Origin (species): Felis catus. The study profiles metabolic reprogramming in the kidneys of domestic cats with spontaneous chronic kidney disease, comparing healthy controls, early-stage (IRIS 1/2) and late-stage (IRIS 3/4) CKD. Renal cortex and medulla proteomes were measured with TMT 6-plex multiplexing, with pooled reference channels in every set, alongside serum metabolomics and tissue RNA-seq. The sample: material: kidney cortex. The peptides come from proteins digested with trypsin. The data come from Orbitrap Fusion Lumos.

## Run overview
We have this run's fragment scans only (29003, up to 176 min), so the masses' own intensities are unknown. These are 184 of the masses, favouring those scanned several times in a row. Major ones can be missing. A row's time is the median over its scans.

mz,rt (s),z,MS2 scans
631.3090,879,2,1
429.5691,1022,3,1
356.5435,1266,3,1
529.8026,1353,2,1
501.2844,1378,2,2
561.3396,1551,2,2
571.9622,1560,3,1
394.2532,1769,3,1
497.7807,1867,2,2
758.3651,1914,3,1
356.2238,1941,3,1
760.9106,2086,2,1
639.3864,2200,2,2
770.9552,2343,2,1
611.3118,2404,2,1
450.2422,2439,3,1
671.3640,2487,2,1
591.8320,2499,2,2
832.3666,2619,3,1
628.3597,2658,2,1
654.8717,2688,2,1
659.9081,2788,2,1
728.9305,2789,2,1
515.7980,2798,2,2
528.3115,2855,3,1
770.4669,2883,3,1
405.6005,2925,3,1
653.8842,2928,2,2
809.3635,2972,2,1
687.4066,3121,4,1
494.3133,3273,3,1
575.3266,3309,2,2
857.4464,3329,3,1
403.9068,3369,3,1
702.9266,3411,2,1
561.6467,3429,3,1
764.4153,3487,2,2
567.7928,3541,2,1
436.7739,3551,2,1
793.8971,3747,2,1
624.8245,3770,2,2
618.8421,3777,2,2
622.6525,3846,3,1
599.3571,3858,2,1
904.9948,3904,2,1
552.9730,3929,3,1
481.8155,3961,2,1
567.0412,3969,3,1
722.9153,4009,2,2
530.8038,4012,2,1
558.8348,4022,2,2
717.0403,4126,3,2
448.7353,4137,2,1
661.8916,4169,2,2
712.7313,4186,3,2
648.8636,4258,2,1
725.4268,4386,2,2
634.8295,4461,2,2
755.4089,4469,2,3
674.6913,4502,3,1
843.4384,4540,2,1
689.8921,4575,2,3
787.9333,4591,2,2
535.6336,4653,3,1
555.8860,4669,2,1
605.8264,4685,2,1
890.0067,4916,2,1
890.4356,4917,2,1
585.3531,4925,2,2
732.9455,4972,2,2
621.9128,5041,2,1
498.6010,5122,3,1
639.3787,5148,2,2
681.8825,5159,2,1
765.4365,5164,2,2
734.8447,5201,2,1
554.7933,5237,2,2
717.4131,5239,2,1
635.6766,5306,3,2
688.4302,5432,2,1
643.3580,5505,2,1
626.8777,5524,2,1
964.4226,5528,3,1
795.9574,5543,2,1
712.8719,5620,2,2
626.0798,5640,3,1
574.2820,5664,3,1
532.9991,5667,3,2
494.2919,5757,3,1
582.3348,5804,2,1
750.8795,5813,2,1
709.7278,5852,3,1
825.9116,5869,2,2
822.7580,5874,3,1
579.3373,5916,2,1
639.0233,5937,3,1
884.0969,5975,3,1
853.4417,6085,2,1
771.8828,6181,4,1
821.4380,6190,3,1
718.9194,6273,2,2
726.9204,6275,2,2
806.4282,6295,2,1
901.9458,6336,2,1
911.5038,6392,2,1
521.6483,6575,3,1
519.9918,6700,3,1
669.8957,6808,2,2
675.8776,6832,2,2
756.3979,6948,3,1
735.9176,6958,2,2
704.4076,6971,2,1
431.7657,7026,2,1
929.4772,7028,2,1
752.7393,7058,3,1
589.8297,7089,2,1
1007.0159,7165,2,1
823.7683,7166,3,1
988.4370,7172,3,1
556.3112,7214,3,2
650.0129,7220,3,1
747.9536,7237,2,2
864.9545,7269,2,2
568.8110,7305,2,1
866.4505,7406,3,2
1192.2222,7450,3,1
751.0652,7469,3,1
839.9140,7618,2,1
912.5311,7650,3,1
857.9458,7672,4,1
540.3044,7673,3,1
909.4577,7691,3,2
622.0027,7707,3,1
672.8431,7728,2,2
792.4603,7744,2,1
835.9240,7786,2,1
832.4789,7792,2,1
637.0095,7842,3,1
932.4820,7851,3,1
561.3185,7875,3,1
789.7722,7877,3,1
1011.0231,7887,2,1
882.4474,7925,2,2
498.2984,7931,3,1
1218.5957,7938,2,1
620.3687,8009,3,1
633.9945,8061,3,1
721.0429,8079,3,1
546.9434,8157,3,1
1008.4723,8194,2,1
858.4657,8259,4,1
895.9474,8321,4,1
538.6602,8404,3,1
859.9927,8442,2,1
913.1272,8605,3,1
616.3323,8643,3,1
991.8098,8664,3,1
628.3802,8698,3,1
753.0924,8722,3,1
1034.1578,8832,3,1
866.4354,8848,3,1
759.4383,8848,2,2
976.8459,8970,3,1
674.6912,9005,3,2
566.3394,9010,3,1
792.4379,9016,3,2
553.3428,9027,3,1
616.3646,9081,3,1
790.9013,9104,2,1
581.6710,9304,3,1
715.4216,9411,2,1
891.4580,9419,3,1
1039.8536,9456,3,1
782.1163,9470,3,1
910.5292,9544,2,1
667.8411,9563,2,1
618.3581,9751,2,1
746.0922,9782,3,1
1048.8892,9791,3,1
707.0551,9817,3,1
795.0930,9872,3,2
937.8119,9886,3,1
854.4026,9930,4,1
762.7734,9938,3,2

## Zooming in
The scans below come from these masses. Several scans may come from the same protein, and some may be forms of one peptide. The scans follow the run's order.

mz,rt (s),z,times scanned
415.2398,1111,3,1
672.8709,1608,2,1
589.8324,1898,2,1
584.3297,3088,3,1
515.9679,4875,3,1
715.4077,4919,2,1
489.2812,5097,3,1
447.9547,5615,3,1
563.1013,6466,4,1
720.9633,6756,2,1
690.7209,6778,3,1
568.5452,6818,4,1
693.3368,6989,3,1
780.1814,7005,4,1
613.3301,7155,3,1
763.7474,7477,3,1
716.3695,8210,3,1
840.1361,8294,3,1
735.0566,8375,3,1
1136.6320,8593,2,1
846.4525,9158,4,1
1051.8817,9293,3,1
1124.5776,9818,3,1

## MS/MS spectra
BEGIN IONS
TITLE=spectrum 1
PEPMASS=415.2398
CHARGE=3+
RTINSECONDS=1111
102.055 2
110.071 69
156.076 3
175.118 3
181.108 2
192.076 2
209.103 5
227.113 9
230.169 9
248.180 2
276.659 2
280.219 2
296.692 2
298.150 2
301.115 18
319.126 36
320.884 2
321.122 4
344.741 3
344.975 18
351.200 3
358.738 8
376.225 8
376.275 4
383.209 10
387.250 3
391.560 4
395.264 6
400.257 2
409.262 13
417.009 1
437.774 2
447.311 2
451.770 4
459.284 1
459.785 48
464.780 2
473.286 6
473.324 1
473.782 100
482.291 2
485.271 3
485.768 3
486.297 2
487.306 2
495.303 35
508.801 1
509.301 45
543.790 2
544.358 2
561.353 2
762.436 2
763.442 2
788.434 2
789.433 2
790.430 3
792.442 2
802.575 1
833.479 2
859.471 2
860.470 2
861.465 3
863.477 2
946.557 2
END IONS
Rank 1: [+229.1629]-K[+229.1629]ETEAHA
Probability correct: 0.80
Assignments: 102.055 is immonium E, 110.071 is immonium H, 209.103 is y2-H2O, 227.113 is y2, 230.169 is tag ion, 298.150 is y3, 358.738 is b2^2, 400.257 is b3-H2O^2, 409.262 is b3^2, 464.780 is b4-H2O^2, 473.782 is b4^2, 509.301 is b5^2, 946.557 is b4

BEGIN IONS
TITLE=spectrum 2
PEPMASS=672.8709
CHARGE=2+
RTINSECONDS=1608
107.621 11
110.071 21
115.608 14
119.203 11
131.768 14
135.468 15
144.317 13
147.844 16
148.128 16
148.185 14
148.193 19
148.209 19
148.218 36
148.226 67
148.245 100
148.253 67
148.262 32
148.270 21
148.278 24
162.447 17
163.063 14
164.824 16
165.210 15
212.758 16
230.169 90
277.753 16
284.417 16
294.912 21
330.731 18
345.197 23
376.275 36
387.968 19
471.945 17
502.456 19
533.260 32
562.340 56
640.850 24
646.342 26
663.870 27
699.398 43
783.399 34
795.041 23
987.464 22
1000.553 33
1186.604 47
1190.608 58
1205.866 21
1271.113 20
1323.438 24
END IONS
Rank 1: [+229.1629]-DGMLHGEK[+229.1629]
Probability correct: 0.99
Assignments: 110.071 is immonium H, 230.169 is tag ion, 345.197 is b1, 376.275 is y1, 533.260 is b3, 562.340 is y3, 646.342 is b4, 663.870 is precursor-H2O^2, 699.398 is y4, 783.399 is b5, 1000.553 is y7

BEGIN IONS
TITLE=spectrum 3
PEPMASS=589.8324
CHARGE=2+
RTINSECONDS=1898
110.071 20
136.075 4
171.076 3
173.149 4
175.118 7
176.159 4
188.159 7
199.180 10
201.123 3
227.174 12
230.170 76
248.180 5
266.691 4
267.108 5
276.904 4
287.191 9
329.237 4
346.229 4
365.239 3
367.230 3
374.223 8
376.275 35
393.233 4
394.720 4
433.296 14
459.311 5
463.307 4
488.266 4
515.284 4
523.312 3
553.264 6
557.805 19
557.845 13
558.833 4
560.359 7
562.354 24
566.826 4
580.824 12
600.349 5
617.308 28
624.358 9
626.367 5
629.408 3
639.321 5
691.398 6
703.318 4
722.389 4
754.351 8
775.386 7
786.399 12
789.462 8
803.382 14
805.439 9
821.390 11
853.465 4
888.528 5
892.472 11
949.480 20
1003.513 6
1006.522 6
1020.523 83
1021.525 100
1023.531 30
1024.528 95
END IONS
Rank 1: [+229.1629]-GSGGEWK[+229.1629]
Probability correct: 0.99
Assignments: 230.170 is tag ion, 287.191 is b1, 346.229 is a2, 374.223 is b2, 376.275 is y1, 488.266 is b4, 562.354 is y2, 580.824 is precursor-H2O^2, 617.308 is b5, 691.398 is y3, 803.382 is b6, 805.439 is y5, 892.472 is y6

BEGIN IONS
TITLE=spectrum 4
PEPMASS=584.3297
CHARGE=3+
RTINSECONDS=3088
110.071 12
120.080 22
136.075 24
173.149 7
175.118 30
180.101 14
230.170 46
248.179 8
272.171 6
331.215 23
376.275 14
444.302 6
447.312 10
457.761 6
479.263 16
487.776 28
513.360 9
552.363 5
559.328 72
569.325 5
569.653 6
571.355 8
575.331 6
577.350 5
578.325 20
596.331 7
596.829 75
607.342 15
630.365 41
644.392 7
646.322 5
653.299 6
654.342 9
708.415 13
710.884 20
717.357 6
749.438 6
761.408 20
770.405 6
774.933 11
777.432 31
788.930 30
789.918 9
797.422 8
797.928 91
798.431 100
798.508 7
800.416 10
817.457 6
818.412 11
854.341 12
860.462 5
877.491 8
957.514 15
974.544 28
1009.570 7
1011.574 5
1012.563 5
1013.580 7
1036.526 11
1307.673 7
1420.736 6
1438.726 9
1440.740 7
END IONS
Rank 1: [+229.1629]-TLDAFPSEK[+229.1629]ER
Probability correct: 0.99
Assignments: 120.080 is immonium F, 175.118 is y1, 230.170 is tag ion, 331.215 is b1, 444.302 is b2, 479.263 is y6-NH3^2, 487.776 is y6^2, 559.328 is b3, 578.325 is precursor-H2O^3, 596.829 is y8^2, 630.365 is b4, 644.392 is y3-NH3, 654.342 is y9^2, 710.884 is y10^2, 749.438 is a5, 777.432 is b5, 788.930 is b10^2, 860.462 is y5-NH3, 877.491 is y5, 957.514 is y6-NH3, 974.544 is y6, 1307.673 is y9

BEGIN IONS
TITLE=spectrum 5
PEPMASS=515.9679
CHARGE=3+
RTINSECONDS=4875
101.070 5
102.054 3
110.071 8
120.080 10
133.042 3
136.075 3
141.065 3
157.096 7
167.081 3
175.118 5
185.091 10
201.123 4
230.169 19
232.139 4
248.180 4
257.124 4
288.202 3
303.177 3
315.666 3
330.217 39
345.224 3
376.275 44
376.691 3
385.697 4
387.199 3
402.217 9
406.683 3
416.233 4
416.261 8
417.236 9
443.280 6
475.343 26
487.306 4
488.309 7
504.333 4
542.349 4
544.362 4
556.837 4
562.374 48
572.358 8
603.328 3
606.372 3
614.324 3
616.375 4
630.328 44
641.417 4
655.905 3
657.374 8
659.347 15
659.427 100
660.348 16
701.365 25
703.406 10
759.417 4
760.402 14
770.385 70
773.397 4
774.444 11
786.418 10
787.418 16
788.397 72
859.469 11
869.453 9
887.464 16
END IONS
Rank 1: [+229.1629]-GDLDASVPSVK[+229.1629]
Probability correct: 0.99
Assignments: 157.096 is internal-PS-CO, 167.081 is internal-PS-H2O, 185.091 is internal-PS, 230.169 is tag ion, 330.217 is y4^2, 376.275 is y1, 402.217 is b2, 475.343 is y2, 487.306 is a3, 544.362 is y3-H2O, 562.374 is y3, 630.328 is b4, 641.417 is y4-H2O, 659.427 is y4, 701.365 is b5, 760.402 is a6, 770.385 is b6-H2O, 788.397 is b6, 859.469 is a7, 869.453 is b7-H2O, 887.464 is b7

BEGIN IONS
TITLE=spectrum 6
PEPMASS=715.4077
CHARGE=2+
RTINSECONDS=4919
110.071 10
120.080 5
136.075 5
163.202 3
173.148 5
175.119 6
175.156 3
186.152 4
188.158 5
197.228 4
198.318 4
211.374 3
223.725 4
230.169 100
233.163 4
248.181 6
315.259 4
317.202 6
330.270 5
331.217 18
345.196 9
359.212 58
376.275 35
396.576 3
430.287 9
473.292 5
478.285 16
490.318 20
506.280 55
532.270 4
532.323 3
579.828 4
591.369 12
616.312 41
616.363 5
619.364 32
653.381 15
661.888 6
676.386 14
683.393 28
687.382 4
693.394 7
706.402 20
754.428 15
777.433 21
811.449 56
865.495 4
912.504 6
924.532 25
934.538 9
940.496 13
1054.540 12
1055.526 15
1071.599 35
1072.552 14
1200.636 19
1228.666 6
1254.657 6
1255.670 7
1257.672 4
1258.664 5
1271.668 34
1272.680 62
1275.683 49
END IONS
Rank 1: [+229.1629]-EFLGTYNK[+229.1629]
Probability correct: 0.99
Assignments: 120.080 is immonium F, 136.075 is immonium Y, 230.169 is tag ion, 331.217 is a1, 359.212 is b1, 376.275 is y1, 473.292 is y2-NH3, 478.285 is a2, 490.318 is y2, 506.280 is b2, 591.369 is a3, 619.364 is b3, 653.381 is y3, 676.386 is b4, 706.402 is precursor-H2O^2, 754.428 is y4, 777.433 is b5, 811.449 is y5, 912.504 is a6, 924.532 is y6, 940.496 is b6, 1054.540 is b7, 1071.599 is y7

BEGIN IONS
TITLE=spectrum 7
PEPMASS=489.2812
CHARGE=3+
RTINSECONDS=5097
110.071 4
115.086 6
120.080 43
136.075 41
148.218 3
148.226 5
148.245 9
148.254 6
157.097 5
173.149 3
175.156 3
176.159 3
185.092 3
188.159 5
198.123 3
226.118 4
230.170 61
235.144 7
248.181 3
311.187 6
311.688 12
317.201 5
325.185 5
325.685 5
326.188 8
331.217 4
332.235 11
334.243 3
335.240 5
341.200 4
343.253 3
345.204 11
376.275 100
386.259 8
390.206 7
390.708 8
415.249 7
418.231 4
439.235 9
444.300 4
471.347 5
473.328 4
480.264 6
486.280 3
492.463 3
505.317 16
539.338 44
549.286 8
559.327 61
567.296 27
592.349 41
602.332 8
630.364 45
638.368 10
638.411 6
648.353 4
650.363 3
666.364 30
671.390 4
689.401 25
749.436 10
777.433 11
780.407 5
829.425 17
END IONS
Compared with scan 4, this peptide measures about 285.15 Da lighter. Shared peaks include that scan's b1, b2, b3, b4 and b5. Shifted by that mass, divided by the ion's charge: that scan's y5 to 592.349 (y3 here), y6 to 689.401 (y4 here), y6^2 to 345.204 (y4^2 here).
Rank 1: [+229.1629]-TLDAFPSEK[+229.1629]
Probability correct: 0.99
Assignments: 120.080 is immonium F, 157.097 is internal-PS-CO, 185.092 is internal-PS, 230.170 is tag ion, 331.217 is b1, 345.204 is y4^2, 376.275 is y1, 444.300 is b2, 505.317 is y2, 559.327 is b3, 592.349 is y3, 630.364 is b4, 671.390 is y4-H2O, 689.401 is y4, 749.436 is a5, 777.433 is b5

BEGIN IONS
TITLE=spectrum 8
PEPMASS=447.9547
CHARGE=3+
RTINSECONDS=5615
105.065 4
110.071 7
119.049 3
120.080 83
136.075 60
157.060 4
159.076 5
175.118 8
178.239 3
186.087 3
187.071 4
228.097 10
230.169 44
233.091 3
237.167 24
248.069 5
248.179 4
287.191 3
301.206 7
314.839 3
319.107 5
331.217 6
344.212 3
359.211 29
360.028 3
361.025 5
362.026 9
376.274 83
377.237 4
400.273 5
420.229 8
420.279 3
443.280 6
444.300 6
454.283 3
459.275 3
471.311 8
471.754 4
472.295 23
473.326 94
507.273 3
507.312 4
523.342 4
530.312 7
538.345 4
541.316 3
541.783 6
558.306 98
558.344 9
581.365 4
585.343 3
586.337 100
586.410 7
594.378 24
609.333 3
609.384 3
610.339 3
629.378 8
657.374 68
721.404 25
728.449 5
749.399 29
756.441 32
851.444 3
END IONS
Rank 1: [+229.1629]-GGVDVVLPK[+229.1629]
Probability correct: 0.99
Assignments: 230.169 is tag ion, 237.167 is y2^2, 287.191 is b1, 344.212 is b2, 376.274 is y1, 443.280 is b3, 473.326 is y2, 530.312 is a4, 558.306 is b4, 586.410 is y3, 629.378 is a5, 657.374 is b5, 728.449 is a6, 756.441 is b6

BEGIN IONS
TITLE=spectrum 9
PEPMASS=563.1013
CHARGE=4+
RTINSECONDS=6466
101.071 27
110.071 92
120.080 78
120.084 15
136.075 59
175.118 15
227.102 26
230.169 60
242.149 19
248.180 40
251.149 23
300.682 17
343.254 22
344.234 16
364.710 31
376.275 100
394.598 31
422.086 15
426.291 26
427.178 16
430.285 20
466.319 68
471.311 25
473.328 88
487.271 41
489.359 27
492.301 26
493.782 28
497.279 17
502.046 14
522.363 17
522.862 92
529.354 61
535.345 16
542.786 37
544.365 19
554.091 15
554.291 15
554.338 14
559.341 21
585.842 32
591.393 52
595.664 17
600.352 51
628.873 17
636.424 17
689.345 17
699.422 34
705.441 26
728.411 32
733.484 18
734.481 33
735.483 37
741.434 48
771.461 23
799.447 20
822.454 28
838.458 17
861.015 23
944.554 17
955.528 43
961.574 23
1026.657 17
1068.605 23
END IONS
Rank 1: [+229.1629]-VTVPDVDLHLK[+229.1629]TPK[+229.1629]
Probability correct: 0.99
Assignments: 110.071 is immonium H, 230.169 is tag ion, 376.275 is y1, 394.598 is y6^3, 430.285 is b2, 466.319 is y4^2, 473.328 is y2, 522.862 is y5^2, 529.354 is b3, 559.341 is b11^3, 591.393 is y6^2, 705.441 is y8^2, 741.434 is b5, 861.015 is y11^2, 955.528 is b7, 1068.605 is b8

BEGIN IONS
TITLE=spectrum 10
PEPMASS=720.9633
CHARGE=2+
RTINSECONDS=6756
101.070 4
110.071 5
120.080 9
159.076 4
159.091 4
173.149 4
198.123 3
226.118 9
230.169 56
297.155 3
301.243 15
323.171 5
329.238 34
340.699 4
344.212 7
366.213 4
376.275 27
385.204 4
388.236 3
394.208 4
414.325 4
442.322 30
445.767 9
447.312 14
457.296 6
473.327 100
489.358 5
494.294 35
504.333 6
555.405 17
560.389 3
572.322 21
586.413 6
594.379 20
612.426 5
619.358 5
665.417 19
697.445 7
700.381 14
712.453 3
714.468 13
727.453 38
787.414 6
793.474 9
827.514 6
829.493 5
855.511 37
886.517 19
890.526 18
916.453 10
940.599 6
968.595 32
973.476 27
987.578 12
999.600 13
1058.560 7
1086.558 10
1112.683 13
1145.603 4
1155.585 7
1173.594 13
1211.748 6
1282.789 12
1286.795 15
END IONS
Rank 1: [+229.1629]-VLLGDQIPK[+229.1629]
Probability correct: 0.99
Assignments: 101.070 is immonium Q, 230.169 is tag ion, 301.243 is a1, 329.238 is b1, 376.275 is y1, 414.325 is a2, 442.322 is b2, 473.327 is y2, 555.405 is b3, 586.413 is y3, 612.426 is b4, 697.445 is y4-NH3, 712.453 is precursor-NH3^2, 714.468 is y4, 727.453 is b5, 827.514 is a6, 829.493 is y5, 855.511 is b6, 886.517 is y6, 940.599 is a7, 968.595 is b7, 999.600 is y7, 1112.683 is y8

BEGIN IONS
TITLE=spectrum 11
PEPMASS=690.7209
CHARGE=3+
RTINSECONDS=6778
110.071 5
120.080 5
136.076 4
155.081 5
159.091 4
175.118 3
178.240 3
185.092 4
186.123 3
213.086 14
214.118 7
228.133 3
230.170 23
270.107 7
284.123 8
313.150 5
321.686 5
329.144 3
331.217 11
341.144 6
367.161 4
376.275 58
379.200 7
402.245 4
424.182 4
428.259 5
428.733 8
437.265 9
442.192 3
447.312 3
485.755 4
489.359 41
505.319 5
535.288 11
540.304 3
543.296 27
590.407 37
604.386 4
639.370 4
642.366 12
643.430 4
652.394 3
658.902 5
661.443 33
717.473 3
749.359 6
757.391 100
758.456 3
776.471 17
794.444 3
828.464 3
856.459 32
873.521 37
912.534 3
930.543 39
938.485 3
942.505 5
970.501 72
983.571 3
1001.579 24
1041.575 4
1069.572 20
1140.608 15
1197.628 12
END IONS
Rank 1: [+229.1629]-TPDVDVNVAGPDATLK[+229.1629]
Probability correct: 0.99
Assignments: 155.081 is internal-GP, 185.092 is internal-PD-CO, 186.123 is internal-VN-CO, 213.086 is internal-PD, 214.118 is internal-VN, 228.133 is internal-VAG, 230.170 is tag ion, 270.107 is internal-GPD, 284.123 is internal-PDA, 329.144 is internal-DVN, 331.217 is b1, 341.144 is internal-AGPD, 376.275 is y1, 428.259 is y6-H2O^2, 437.265 is y6^2, 489.359 is y2, 543.296 is b3, 590.407 is y3, 642.366 is b4, 643.430 is y4-H2O, 661.443 is y4, 757.391 is b5, 758.456 is y5-H2O, 776.471 is y5, 828.464 is a6, 856.459 is b6, 873.521 is y6, 912.534 is y7-H2O, 930.543 is y7, 942.505 is a7, 970.501 is b7, 983.571 is y8-H2O, 1001.579 is y8, 1041.575 is a8, 1069.572 is b8, 1140.608 is b9, 1197.628 is b10

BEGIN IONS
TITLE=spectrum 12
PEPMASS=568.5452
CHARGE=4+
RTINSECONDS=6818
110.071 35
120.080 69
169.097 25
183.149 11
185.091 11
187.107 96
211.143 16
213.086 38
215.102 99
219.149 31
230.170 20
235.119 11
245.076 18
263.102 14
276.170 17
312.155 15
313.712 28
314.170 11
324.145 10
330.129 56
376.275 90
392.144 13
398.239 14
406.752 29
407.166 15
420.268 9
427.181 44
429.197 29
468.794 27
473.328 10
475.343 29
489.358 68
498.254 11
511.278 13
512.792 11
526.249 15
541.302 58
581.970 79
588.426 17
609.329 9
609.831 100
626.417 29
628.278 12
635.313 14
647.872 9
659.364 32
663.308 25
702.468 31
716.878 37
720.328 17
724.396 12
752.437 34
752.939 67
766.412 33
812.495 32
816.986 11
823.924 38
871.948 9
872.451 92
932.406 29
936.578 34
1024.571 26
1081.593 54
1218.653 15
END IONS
Rank 1: VDVDVPDVDVHGPDWHLK[+229.1629]
Probability correct: 0.99
Assignments: 110.071 is immonium H, 185.091 is internal-PD-CO, 187.107 is a2, 213.086 is internal-PD, 215.102 is b2, 230.170 is tag ion, 312.155 is internal-DVP, 313.712 is y3^2, 314.170 is b3, 324.145 is internal-WH, 330.129 is internal-DVD, 376.275 is y1, 398.239 is y4-NH3^2, 406.752 is y4^2, 407.166 is internal-HGPD, 427.181 is internal-DVPD, 429.197 is b4, 489.358 is y2, 511.278 is y11^3, 512.792 is y6^2, 526.249 is internal-PDVDV, 541.302 is y7^2, 581.970 is y13^3, 609.831 is y8^2, 626.417 is y3, 659.364 is y9^2, 663.308 is internal-PDVDVH, 716.878 is y10^2, 766.412 is y11^2, 812.495 is y4, 823.924 is y12^2, 872.451 is y13^2, 1024.571 is y6, 1081.593 is y7, 1218.653 is y8

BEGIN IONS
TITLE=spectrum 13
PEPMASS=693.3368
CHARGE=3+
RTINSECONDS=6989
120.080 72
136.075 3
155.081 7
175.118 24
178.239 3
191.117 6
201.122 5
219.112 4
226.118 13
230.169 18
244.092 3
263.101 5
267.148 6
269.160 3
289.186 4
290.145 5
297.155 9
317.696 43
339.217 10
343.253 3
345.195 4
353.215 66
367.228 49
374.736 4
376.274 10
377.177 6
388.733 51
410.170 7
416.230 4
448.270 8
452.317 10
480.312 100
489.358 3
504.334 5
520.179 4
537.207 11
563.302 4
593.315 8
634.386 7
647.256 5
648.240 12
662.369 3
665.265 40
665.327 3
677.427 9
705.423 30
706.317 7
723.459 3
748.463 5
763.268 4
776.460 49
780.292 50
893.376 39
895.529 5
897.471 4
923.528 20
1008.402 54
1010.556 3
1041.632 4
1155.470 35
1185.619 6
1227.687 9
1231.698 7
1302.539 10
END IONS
Rank 1: [+229.1629]-HIPGAAFFDIDQC[+57.0215]SDR
Probability correct: 0.99
Assignments: 120.080 is immonium F, 155.081 is internal-PG, 175.118 is y1, 191.117 is internal-AF-CO, 219.112 is internal-AF, 226.118 is internal-PGA, 230.169 is tag ion, 244.092 is internal-DQ, 263.101 is internal-FD, 289.186 is b3^2, 290.145 is y2, 297.155 is internal-PGAA, 317.696 is b4^2, 353.215 is b5^2, 367.228 is b1, 377.177 is y3, 388.733 is b6^2, 410.170 is internal-FFD, 452.317 is a2, 480.312 is b2, 520.179 is y4-NH3, 537.207 is y4, 593.315 is b9^2, 634.386 is b4, 647.256 is y5-H2O, 648.240 is y5-NH3, 665.265 is y5, 677.427 is a5, 705.423 is b5, 748.463 is a6, 763.268 is y6-NH3, 776.460 is b6, 780.292 is y6, 893.376 is y7, 895.529 is a7, 923.528 is b7, 1008.402 is y8, 1155.470 is y9, 1185.619 is b9, 1302.539 is y10

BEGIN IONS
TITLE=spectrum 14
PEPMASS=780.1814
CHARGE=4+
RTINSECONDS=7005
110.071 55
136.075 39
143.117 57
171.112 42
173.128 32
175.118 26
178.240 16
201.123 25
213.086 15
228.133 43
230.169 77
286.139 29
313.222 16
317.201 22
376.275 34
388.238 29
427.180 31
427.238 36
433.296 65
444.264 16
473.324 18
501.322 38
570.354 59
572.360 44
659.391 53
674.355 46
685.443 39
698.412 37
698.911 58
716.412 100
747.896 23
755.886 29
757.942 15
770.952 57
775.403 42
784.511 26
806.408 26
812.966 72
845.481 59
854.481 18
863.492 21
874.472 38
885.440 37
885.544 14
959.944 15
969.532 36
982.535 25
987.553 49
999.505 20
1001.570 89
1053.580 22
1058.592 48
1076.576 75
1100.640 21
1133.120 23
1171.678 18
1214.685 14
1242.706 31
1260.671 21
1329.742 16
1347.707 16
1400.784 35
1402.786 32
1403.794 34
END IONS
Rank 1: [+229.1629]-VDVK[+229.1629]GPNLDIDTPDVDIHGPEGK[+229.1629]
Probability correct: 0.99
Assignments: 110.071 is immonium H, 230.169 is tag ion, 376.275 is y1, 427.180 is internal-PDVD, 427.238 is y6^2, 433.296 is y2, 444.264 is b2, 572.360 is internal-DVK[+229.1629], 659.391 is y4, 698.911 is b9^2, 716.412 is y5, 812.966 is b11^2, 854.481 is b12-H2O^2, 863.492 is b12^2, 969.532 is b14^2, 1076.576 is b16^2, 1133.120 is b17^2

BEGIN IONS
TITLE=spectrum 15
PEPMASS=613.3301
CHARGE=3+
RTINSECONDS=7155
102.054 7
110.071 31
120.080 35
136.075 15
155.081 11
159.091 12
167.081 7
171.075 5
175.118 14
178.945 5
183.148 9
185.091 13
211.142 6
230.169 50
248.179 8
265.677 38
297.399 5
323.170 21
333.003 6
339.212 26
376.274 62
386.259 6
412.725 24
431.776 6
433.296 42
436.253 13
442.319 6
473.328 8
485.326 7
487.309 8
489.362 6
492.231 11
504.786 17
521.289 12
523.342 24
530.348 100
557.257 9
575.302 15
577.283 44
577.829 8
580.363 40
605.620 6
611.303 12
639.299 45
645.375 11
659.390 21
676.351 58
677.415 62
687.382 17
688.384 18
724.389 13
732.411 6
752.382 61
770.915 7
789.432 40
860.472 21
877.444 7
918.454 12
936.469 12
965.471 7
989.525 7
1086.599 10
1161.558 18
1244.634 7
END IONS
Rank 1: [+229.1629]-TMDVIAEGDPGFK[+229.1629]
Probability correct: 0.99
Assignments: 102.054 is immonium E, 120.080 is immonium F, 230.169 is tag ion, 339.212 is y4^2, 376.274 is y1, 523.342 is y2, 577.283 is b3, 580.363 is y3, 676.351 is b4, 677.415 is y4, 789.432 is b5, 860.472 is b6, 1161.558 is b9

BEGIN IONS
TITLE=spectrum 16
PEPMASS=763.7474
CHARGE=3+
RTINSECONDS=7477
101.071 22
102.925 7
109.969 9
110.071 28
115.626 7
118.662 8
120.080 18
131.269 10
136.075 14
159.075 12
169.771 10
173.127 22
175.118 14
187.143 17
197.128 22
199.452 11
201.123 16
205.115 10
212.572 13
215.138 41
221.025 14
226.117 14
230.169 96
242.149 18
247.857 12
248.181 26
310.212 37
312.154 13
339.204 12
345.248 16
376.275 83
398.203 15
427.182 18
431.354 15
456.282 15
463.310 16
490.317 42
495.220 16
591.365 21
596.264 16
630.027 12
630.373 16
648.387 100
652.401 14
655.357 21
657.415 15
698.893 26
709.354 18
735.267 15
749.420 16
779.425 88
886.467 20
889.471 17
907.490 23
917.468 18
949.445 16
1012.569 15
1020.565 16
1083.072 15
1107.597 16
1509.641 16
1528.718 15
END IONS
Rank 1: LTLQPVDNSTISLQMGTNK[+229.1629]
Probability correct: 0.99
Assignments: 101.071 is immonium Q, 159.075 is internal-GT, 173.127 is internal-IS-CO, 187.143 is a2, 197.128 is b2-H2O, 201.123 is internal-IS, 215.138 is b2, 226.117 is internal-QP, 230.169 is tag ion, 242.149 is internal-LQ, 310.212 is b3-H2O, 312.154 is internal-PVD, 339.204 is internal-LQP, 376.275 is y1, 456.282 is b4, 490.317 is y2, 591.365 is y3, 630.373 is y4-H2O, 648.387 is y4, 652.401 is b6, 749.420 is b7-H2O, 779.425 is y5, 889.471 is y6-H2O, 907.490 is y6, 1020.565 is y7, 1107.597 is y8

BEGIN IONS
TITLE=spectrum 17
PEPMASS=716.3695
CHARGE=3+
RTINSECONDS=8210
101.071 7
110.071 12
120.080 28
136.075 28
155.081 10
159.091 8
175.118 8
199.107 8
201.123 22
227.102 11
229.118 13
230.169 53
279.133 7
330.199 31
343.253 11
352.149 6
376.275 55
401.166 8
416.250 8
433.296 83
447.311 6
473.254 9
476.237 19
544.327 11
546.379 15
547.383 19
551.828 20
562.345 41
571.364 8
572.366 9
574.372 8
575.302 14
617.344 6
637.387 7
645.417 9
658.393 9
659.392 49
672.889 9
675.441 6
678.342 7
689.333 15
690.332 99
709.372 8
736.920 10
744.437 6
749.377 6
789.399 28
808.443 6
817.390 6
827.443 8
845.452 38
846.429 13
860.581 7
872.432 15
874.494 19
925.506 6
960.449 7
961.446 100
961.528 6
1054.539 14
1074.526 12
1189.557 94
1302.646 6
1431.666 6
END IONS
Rank 1: [+229.1629]-MDVDVGDIDIEGPEGK[+229.1629]
Probability correct: 0.99
Assignments: 155.081 is internal-GP, 199.107 is internal-PE-CO, 201.123 is internal-DI-CO, 227.102 is internal-PE, 229.118 is internal-DI, 230.169 is tag ion, 330.199 is y4^2, 376.275 is y1, 401.166 is internal-GDID, 433.296 is y2, 476.237 is b2, 544.327 is y3-H2O, 575.302 is b3, 659.392 is y4, 690.332 is b4, 789.399 is b5, 827.443 is y6-H2O, 845.452 is y6, 846.429 is b6, 961.446 is b7, 1074.526 is b8, 1189.557 is b9, 1302.646 is b10

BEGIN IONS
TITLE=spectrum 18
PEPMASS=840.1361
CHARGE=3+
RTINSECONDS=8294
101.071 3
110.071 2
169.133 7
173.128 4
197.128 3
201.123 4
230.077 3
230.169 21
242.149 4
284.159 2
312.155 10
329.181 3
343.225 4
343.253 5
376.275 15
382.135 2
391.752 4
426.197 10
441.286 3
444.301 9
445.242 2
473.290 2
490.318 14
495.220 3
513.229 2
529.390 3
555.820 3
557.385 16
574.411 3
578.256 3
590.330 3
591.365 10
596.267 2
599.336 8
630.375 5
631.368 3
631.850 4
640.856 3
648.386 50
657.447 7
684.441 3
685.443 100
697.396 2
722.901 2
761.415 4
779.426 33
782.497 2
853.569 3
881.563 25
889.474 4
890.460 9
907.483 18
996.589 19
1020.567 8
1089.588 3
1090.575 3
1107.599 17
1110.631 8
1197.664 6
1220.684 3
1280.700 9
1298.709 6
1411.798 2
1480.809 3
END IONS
Relative to scan 16, this peptide measures about 229.17 Da heavier. Recurring here: that scan's y1, y2, y3, y4, y5, y6, y7 and y8. Moved by the same mass: that scan's b2 to 444.301, b4 to 685.443, b6 to 881.563.
Rank 1: [+229.1629]-LTLQPVDNSTISLQMGTNK[+229.1629]
Probability correct: 0.99
Assignments: 101.071 is immonium Q, 169.133 is internal-PV-CO, 173.128 is internal-IS-CO, 197.128 is internal-PV, 201.123 is internal-IS, 230.077 is internal-DN, 230.169 is tag ion, 242.149 is internal-LQ, 312.155 is internal-PVD, 329.181 is internal-SLQ, 343.253 is b1, 376.275 is y1, 426.197 is internal-PVDN, 444.301 is b2, 445.242 is y6-H2O^2, 473.290 is y2-NH3, 490.318 is y2, 513.229 is internal-PVDNS, 529.390 is a3, 557.385 is b3, 591.365 is y3, 630.375 is y4-H2O, 648.386 is y4, 657.447 is a4, 685.443 is b4, 761.415 is y5-H2O, 779.426 is y5, 782.497 is b5, 853.569 is a6, 881.563 is b6, 889.474 is y6-H2O, 890.460 is y6-NH3, 907.483 is y6, 996.589 is b7, 1020.567 is y7, 1089.588 is y8-H2O, 1090.575 is y8-NH3, 1107.599 is y8, 1110.631 is b8, 1197.664 is b9, 1220.684 is y9, 1280.700 is b10-H2O, 1298.709 is b10, 1411.798 is b11, 1480.809 is b12-H2O

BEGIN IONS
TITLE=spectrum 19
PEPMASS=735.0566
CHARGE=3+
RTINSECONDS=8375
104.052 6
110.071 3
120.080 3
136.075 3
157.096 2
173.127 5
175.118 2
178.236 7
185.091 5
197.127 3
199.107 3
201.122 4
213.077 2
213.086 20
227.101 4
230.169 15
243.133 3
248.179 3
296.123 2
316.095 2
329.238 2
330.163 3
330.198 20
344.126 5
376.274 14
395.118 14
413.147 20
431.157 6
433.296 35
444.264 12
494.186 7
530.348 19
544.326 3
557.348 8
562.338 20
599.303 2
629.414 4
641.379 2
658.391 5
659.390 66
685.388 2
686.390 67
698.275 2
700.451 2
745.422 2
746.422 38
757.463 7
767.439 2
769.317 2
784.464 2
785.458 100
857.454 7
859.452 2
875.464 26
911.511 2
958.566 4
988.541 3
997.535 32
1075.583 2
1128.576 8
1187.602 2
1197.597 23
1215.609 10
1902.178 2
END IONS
Rank 1: [+229.1629]-VDIEVPDMSIESPEGK[+229.1629]
Probability correct: 0.99
Assignments: 104.052 is immonium M, 157.096 is internal-SP-CO, 173.127 is internal-SI-CO, 185.091 is internal-SP, 197.127 is internal-VP, 199.107 is internal-PE-CO, 201.122 is internal-SI, 213.086 is internal-PD, 227.101 is internal-PE, 230.169 is tag ion, 243.133 is internal-IE, 329.238 is b1, 330.163 is internal-SIE, 330.198 is y4^2, 344.126 is internal-PDM, 376.274 is y1, 431.157 is internal-PDMS, 433.296 is y2, 444.264 is b2, 544.326 is y3-H2O, 557.348 is b3, 562.338 is y3, 641.379 is y4-H2O, 658.391 is a4, 659.390 is y4, 686.390 is b4, 746.422 is y5, 757.463 is a5, 785.458 is b5, 857.454 is y6-H2O, 875.464 is y6, 988.541 is y7, 997.535 is b7, 1075.583 is y8, 1128.576 is b8, 1197.597 is b9-H2O, 1215.609 is b9

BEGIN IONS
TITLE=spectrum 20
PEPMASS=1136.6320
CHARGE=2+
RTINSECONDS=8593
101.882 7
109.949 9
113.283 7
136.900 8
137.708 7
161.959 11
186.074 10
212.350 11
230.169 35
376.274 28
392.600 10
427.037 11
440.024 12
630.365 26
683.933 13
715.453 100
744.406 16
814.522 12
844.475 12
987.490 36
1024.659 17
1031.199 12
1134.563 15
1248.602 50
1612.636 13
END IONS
Rank 1: [+229.1629]-ALSENQDFNPLVPLEK[+229.1629]
Probability correct: 0.99
Assignments: 230.169 is tag ion, 376.274 is y1, 630.365 is b4, 715.453 is y4, 744.406 is b5, 814.522 is y5, 987.490 is b7, 1024.659 is y7, 1134.563 is b8, 1248.602 is b9

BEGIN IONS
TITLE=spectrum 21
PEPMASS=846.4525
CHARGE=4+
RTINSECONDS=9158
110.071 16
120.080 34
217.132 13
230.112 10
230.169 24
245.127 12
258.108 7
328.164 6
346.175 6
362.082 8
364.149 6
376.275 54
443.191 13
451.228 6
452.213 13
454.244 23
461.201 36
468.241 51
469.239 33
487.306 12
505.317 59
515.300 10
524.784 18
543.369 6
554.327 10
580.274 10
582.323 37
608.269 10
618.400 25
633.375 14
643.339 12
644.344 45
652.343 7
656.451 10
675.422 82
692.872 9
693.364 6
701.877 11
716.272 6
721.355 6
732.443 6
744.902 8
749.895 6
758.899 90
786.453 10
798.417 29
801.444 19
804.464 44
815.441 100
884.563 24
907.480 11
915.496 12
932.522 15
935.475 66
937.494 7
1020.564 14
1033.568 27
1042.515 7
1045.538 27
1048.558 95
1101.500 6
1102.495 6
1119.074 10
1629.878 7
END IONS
Rank 1: [+229.1629]-DGIEPGHIPGTVNIPFTDFLTQEGLEK[+229.1629]
Probability correct: 0.99
Assignments: 110.071 is immonium H, 120.080 is immonium F, 217.132 is internal-PF-CO, 230.112 is internal-TQ, 230.169 is tag ion, 245.127 is internal-PF, 258.108 is internal-QE, 328.164 is internal-PFT-H2O, 346.175 is internal-PFT, 364.149 is internal-FTD, 376.275 is y1, 461.201 is internal-PFTD, 468.241 is b7^2, 469.239 is internal-PGTVN, 487.306 is a3, 505.317 is y2, 515.300 is b3, 524.784 is b8^2, 582.323 is internal-PGTVNI, 608.269 is internal-PFTDF, 618.400 is y3, 643.339 is b11-H2O^2, 644.344 is b4, 652.343 is b11^2, 675.422 is y4, 692.872 is b12-H2O^2, 701.877 is b12^2, 721.355 is internal-PFTDFL, 749.895 is b13-H2O^2, 758.899 is b13^2, 786.453 is y5-H2O, 798.417 is b6, 804.464 is y5, 815.441 is b14^2, 907.480 is a7, 915.496 is y6-NH3, 932.522 is y6, 935.475 is b7, 937.494 is b16^2, 1020.564 is a8, 1033.568 is y7, 1045.538 is b18^2, 1048.558 is b8, 1119.074 is b19^2, 1629.878 is b14

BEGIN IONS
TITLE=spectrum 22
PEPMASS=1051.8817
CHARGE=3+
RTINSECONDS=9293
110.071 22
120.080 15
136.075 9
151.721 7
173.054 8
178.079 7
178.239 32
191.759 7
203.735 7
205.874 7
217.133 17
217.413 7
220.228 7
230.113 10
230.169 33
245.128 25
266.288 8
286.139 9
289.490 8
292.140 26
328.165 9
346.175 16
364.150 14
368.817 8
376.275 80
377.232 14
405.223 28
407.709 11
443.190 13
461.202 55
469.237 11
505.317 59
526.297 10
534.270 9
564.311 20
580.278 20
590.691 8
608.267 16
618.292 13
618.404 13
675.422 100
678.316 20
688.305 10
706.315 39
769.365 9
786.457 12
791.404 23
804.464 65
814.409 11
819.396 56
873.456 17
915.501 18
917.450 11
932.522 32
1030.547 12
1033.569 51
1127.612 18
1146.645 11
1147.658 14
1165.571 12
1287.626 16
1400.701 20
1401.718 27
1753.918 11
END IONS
Against scan 21, this peptide measures about 229.16 Da lighter. Recurring here: that scan's y1, y2, y3, y4, y5, y6 and y7. Moved by the same mass: that scan's b3 to 286.139, b7 to 706.315, b8 to 819.396, b14 to 1400.701.
Rank 1: DGIEPGHIPGTVNIPFTDFLTQEGLEK[+229.1629]
Probability correct: 0.99
Assignments: 110.071 is immonium H, 120.080 is immonium F, 173.054 is b2, 217.133 is internal-PF-CO, 230.113 is internal-TQ, 230.169 is tag ion, 245.128 is internal-PF, 286.139 is b3, 292.140 is internal-PGH, 328.165 is internal-PFT-H2O, 346.175 is internal-PFT, 364.150 is internal-FTD, 376.275 is y1, 405.223 is internal-PGHI, 461.202 is internal-PFTD, 469.237 is internal-PGTVN, 505.317 is y2, 608.267 is internal-PFTDF, 618.404 is y3, 675.422 is y4, 678.316 is a7, 688.305 is b7-H2O, 706.315 is b7, 786.457 is y5-H2O, 791.404 is a8, 804.464 is y5, 814.409 is b16-NH3^2, 819.396 is b8, 915.501 is y6-NH3, 932.522 is y6, 1033.569 is y7, 1146.645 is y8, 1147.658 is y8 isotope, 1287.626 is b13, 1400.701 is b14, 1753.918 is y13

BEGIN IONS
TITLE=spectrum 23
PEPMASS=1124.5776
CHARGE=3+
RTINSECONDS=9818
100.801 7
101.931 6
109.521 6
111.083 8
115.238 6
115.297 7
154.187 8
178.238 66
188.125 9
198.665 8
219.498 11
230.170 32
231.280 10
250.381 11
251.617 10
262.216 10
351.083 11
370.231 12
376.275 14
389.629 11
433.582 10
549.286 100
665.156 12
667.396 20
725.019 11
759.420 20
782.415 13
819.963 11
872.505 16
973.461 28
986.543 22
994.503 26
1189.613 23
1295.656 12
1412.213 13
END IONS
Rank 1: [+229.1629]-GFDPLLNLVLDGTVEYMRDPDDQYK[+229.1629]
Probability correct: 0.90
Assignments: 230.170 is tag ion, 376.275 is y1, 549.286 is b3, 667.396 is y3, 759.420 is b5, 782.415 is y4, 872.505 is b6, 973.461 is y14^2, 986.543 is b7, 994.503 is y6, 1189.613 is b19^2, 1295.656 is b21^2, 1412.213 is y22^2

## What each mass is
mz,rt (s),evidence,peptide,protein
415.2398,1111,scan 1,[+229.1629]-K[+229.1629]ETEAHA (uncertain),"CA12, if the peptide is right"
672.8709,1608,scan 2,[+229.1629]-DGMLHGEK[+229.1629],APOH
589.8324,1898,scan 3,[+229.1629]-GSGGEWK[+229.1629],AHNAK
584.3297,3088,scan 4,[+229.1629]-TLDAFPSEK[+229.1629]ER,CPPED1
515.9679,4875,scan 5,[+229.1629]-GDLDASVPSVK[+229.1629],AHNAK
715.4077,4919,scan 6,[+229.1629]-EFLGTYNK[+229.1629],Tim10-like domain-containing protein (A0ABI7XZQ9)
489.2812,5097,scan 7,[+229.1629]-TLDAFPSEK[+229.1629],CPPED1
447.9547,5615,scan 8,[+229.1629]-GGVDVVLPK[+229.1629],AHNAK
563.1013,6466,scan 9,[+229.1629]-VTVPDVDLHLK[+229.1629]TPK[+229.1629],AHNAK
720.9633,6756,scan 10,[+229.1629]-VLLGDQIPK[+229.1629],PSMB6
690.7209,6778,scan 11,[+229.1629]-TPDVDVNVAGPDATLK[+229.1629],AHNAK
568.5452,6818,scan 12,VDVDVPDVDVHGPDWHLK[+229.1629],AHNAK
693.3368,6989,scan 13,[+229.1629]-HIPGAAFFDIDQC[+57.0215]SDR,Sulfurtransferase (A0ABI7XSB2)
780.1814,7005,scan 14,[+229.1629]-VDVK[+229.1629]GPNLDIDTPDVDIHGPEGK[+229.1629],AHNAK
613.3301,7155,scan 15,[+229.1629]-TMDVIAEGDPGFK[+229.1629],FAM114A2
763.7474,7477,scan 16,LTLQPVDNSTISLQMGTNK[+229.1629],CNN3
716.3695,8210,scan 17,[+229.1629]-MDVDVGDIDIEGPEGK[+229.1629],AHNAK
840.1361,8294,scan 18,[+229.1629]-LTLQPVDNSTISLQMGTNK[+229.1629],CNN3
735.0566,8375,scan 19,[+229.1629]-VDIEVPDMSIESPEGK[+229.1629],AHNAK
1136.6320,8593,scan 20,[+229.1629]-ALSENQDFNPLVPLEK[+229.1629],Prothrombin (A0ABI7XSQ2)
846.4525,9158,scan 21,[+229.1629]-DGIEPGHIPGTVNIPFTDFLTQEGLEK[+229.1629],Sulfurtransferase (A0ABI7XSB2)
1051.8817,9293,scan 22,DGIEPGHIPGTVNIPFTDFLTQEGLEK[+229.1629],Sulfurtransferase (A0ABI7XSB2)
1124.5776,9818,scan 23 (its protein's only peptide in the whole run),[+229.1629]-GFDPLLNLVLDGTVEYMRDPDDQYK[+229.1629],LSM7 (rests on one peptide)

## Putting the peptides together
- Scans 3, 5, 8, 9, 11, 12, 14, 17 and 19: 9 peptides of PDZ domain-containing protein (AHNAK, A0ABI8ARC1). These scans cover residues 588-596, 1618-1633, 2412-2427, 2863-2880, 4540-4562, 4775-4788, 4917-4932, 5172-5182 and 5462-5468 of its 5751 residues.
- Scans 4 and 7: 2 peptides of Serine/threonine-protein phosphatase CPPED1 (CPPED1, A0ABI7WIN5). These scans cover residues 17-27 of its 313 residues.
- Scans 13, 21 and 22: 2 peptides of Sulfurtransferase (A0ABI7XSB2). These scans cover residues 359-374 and 504-530 of its 603 residues.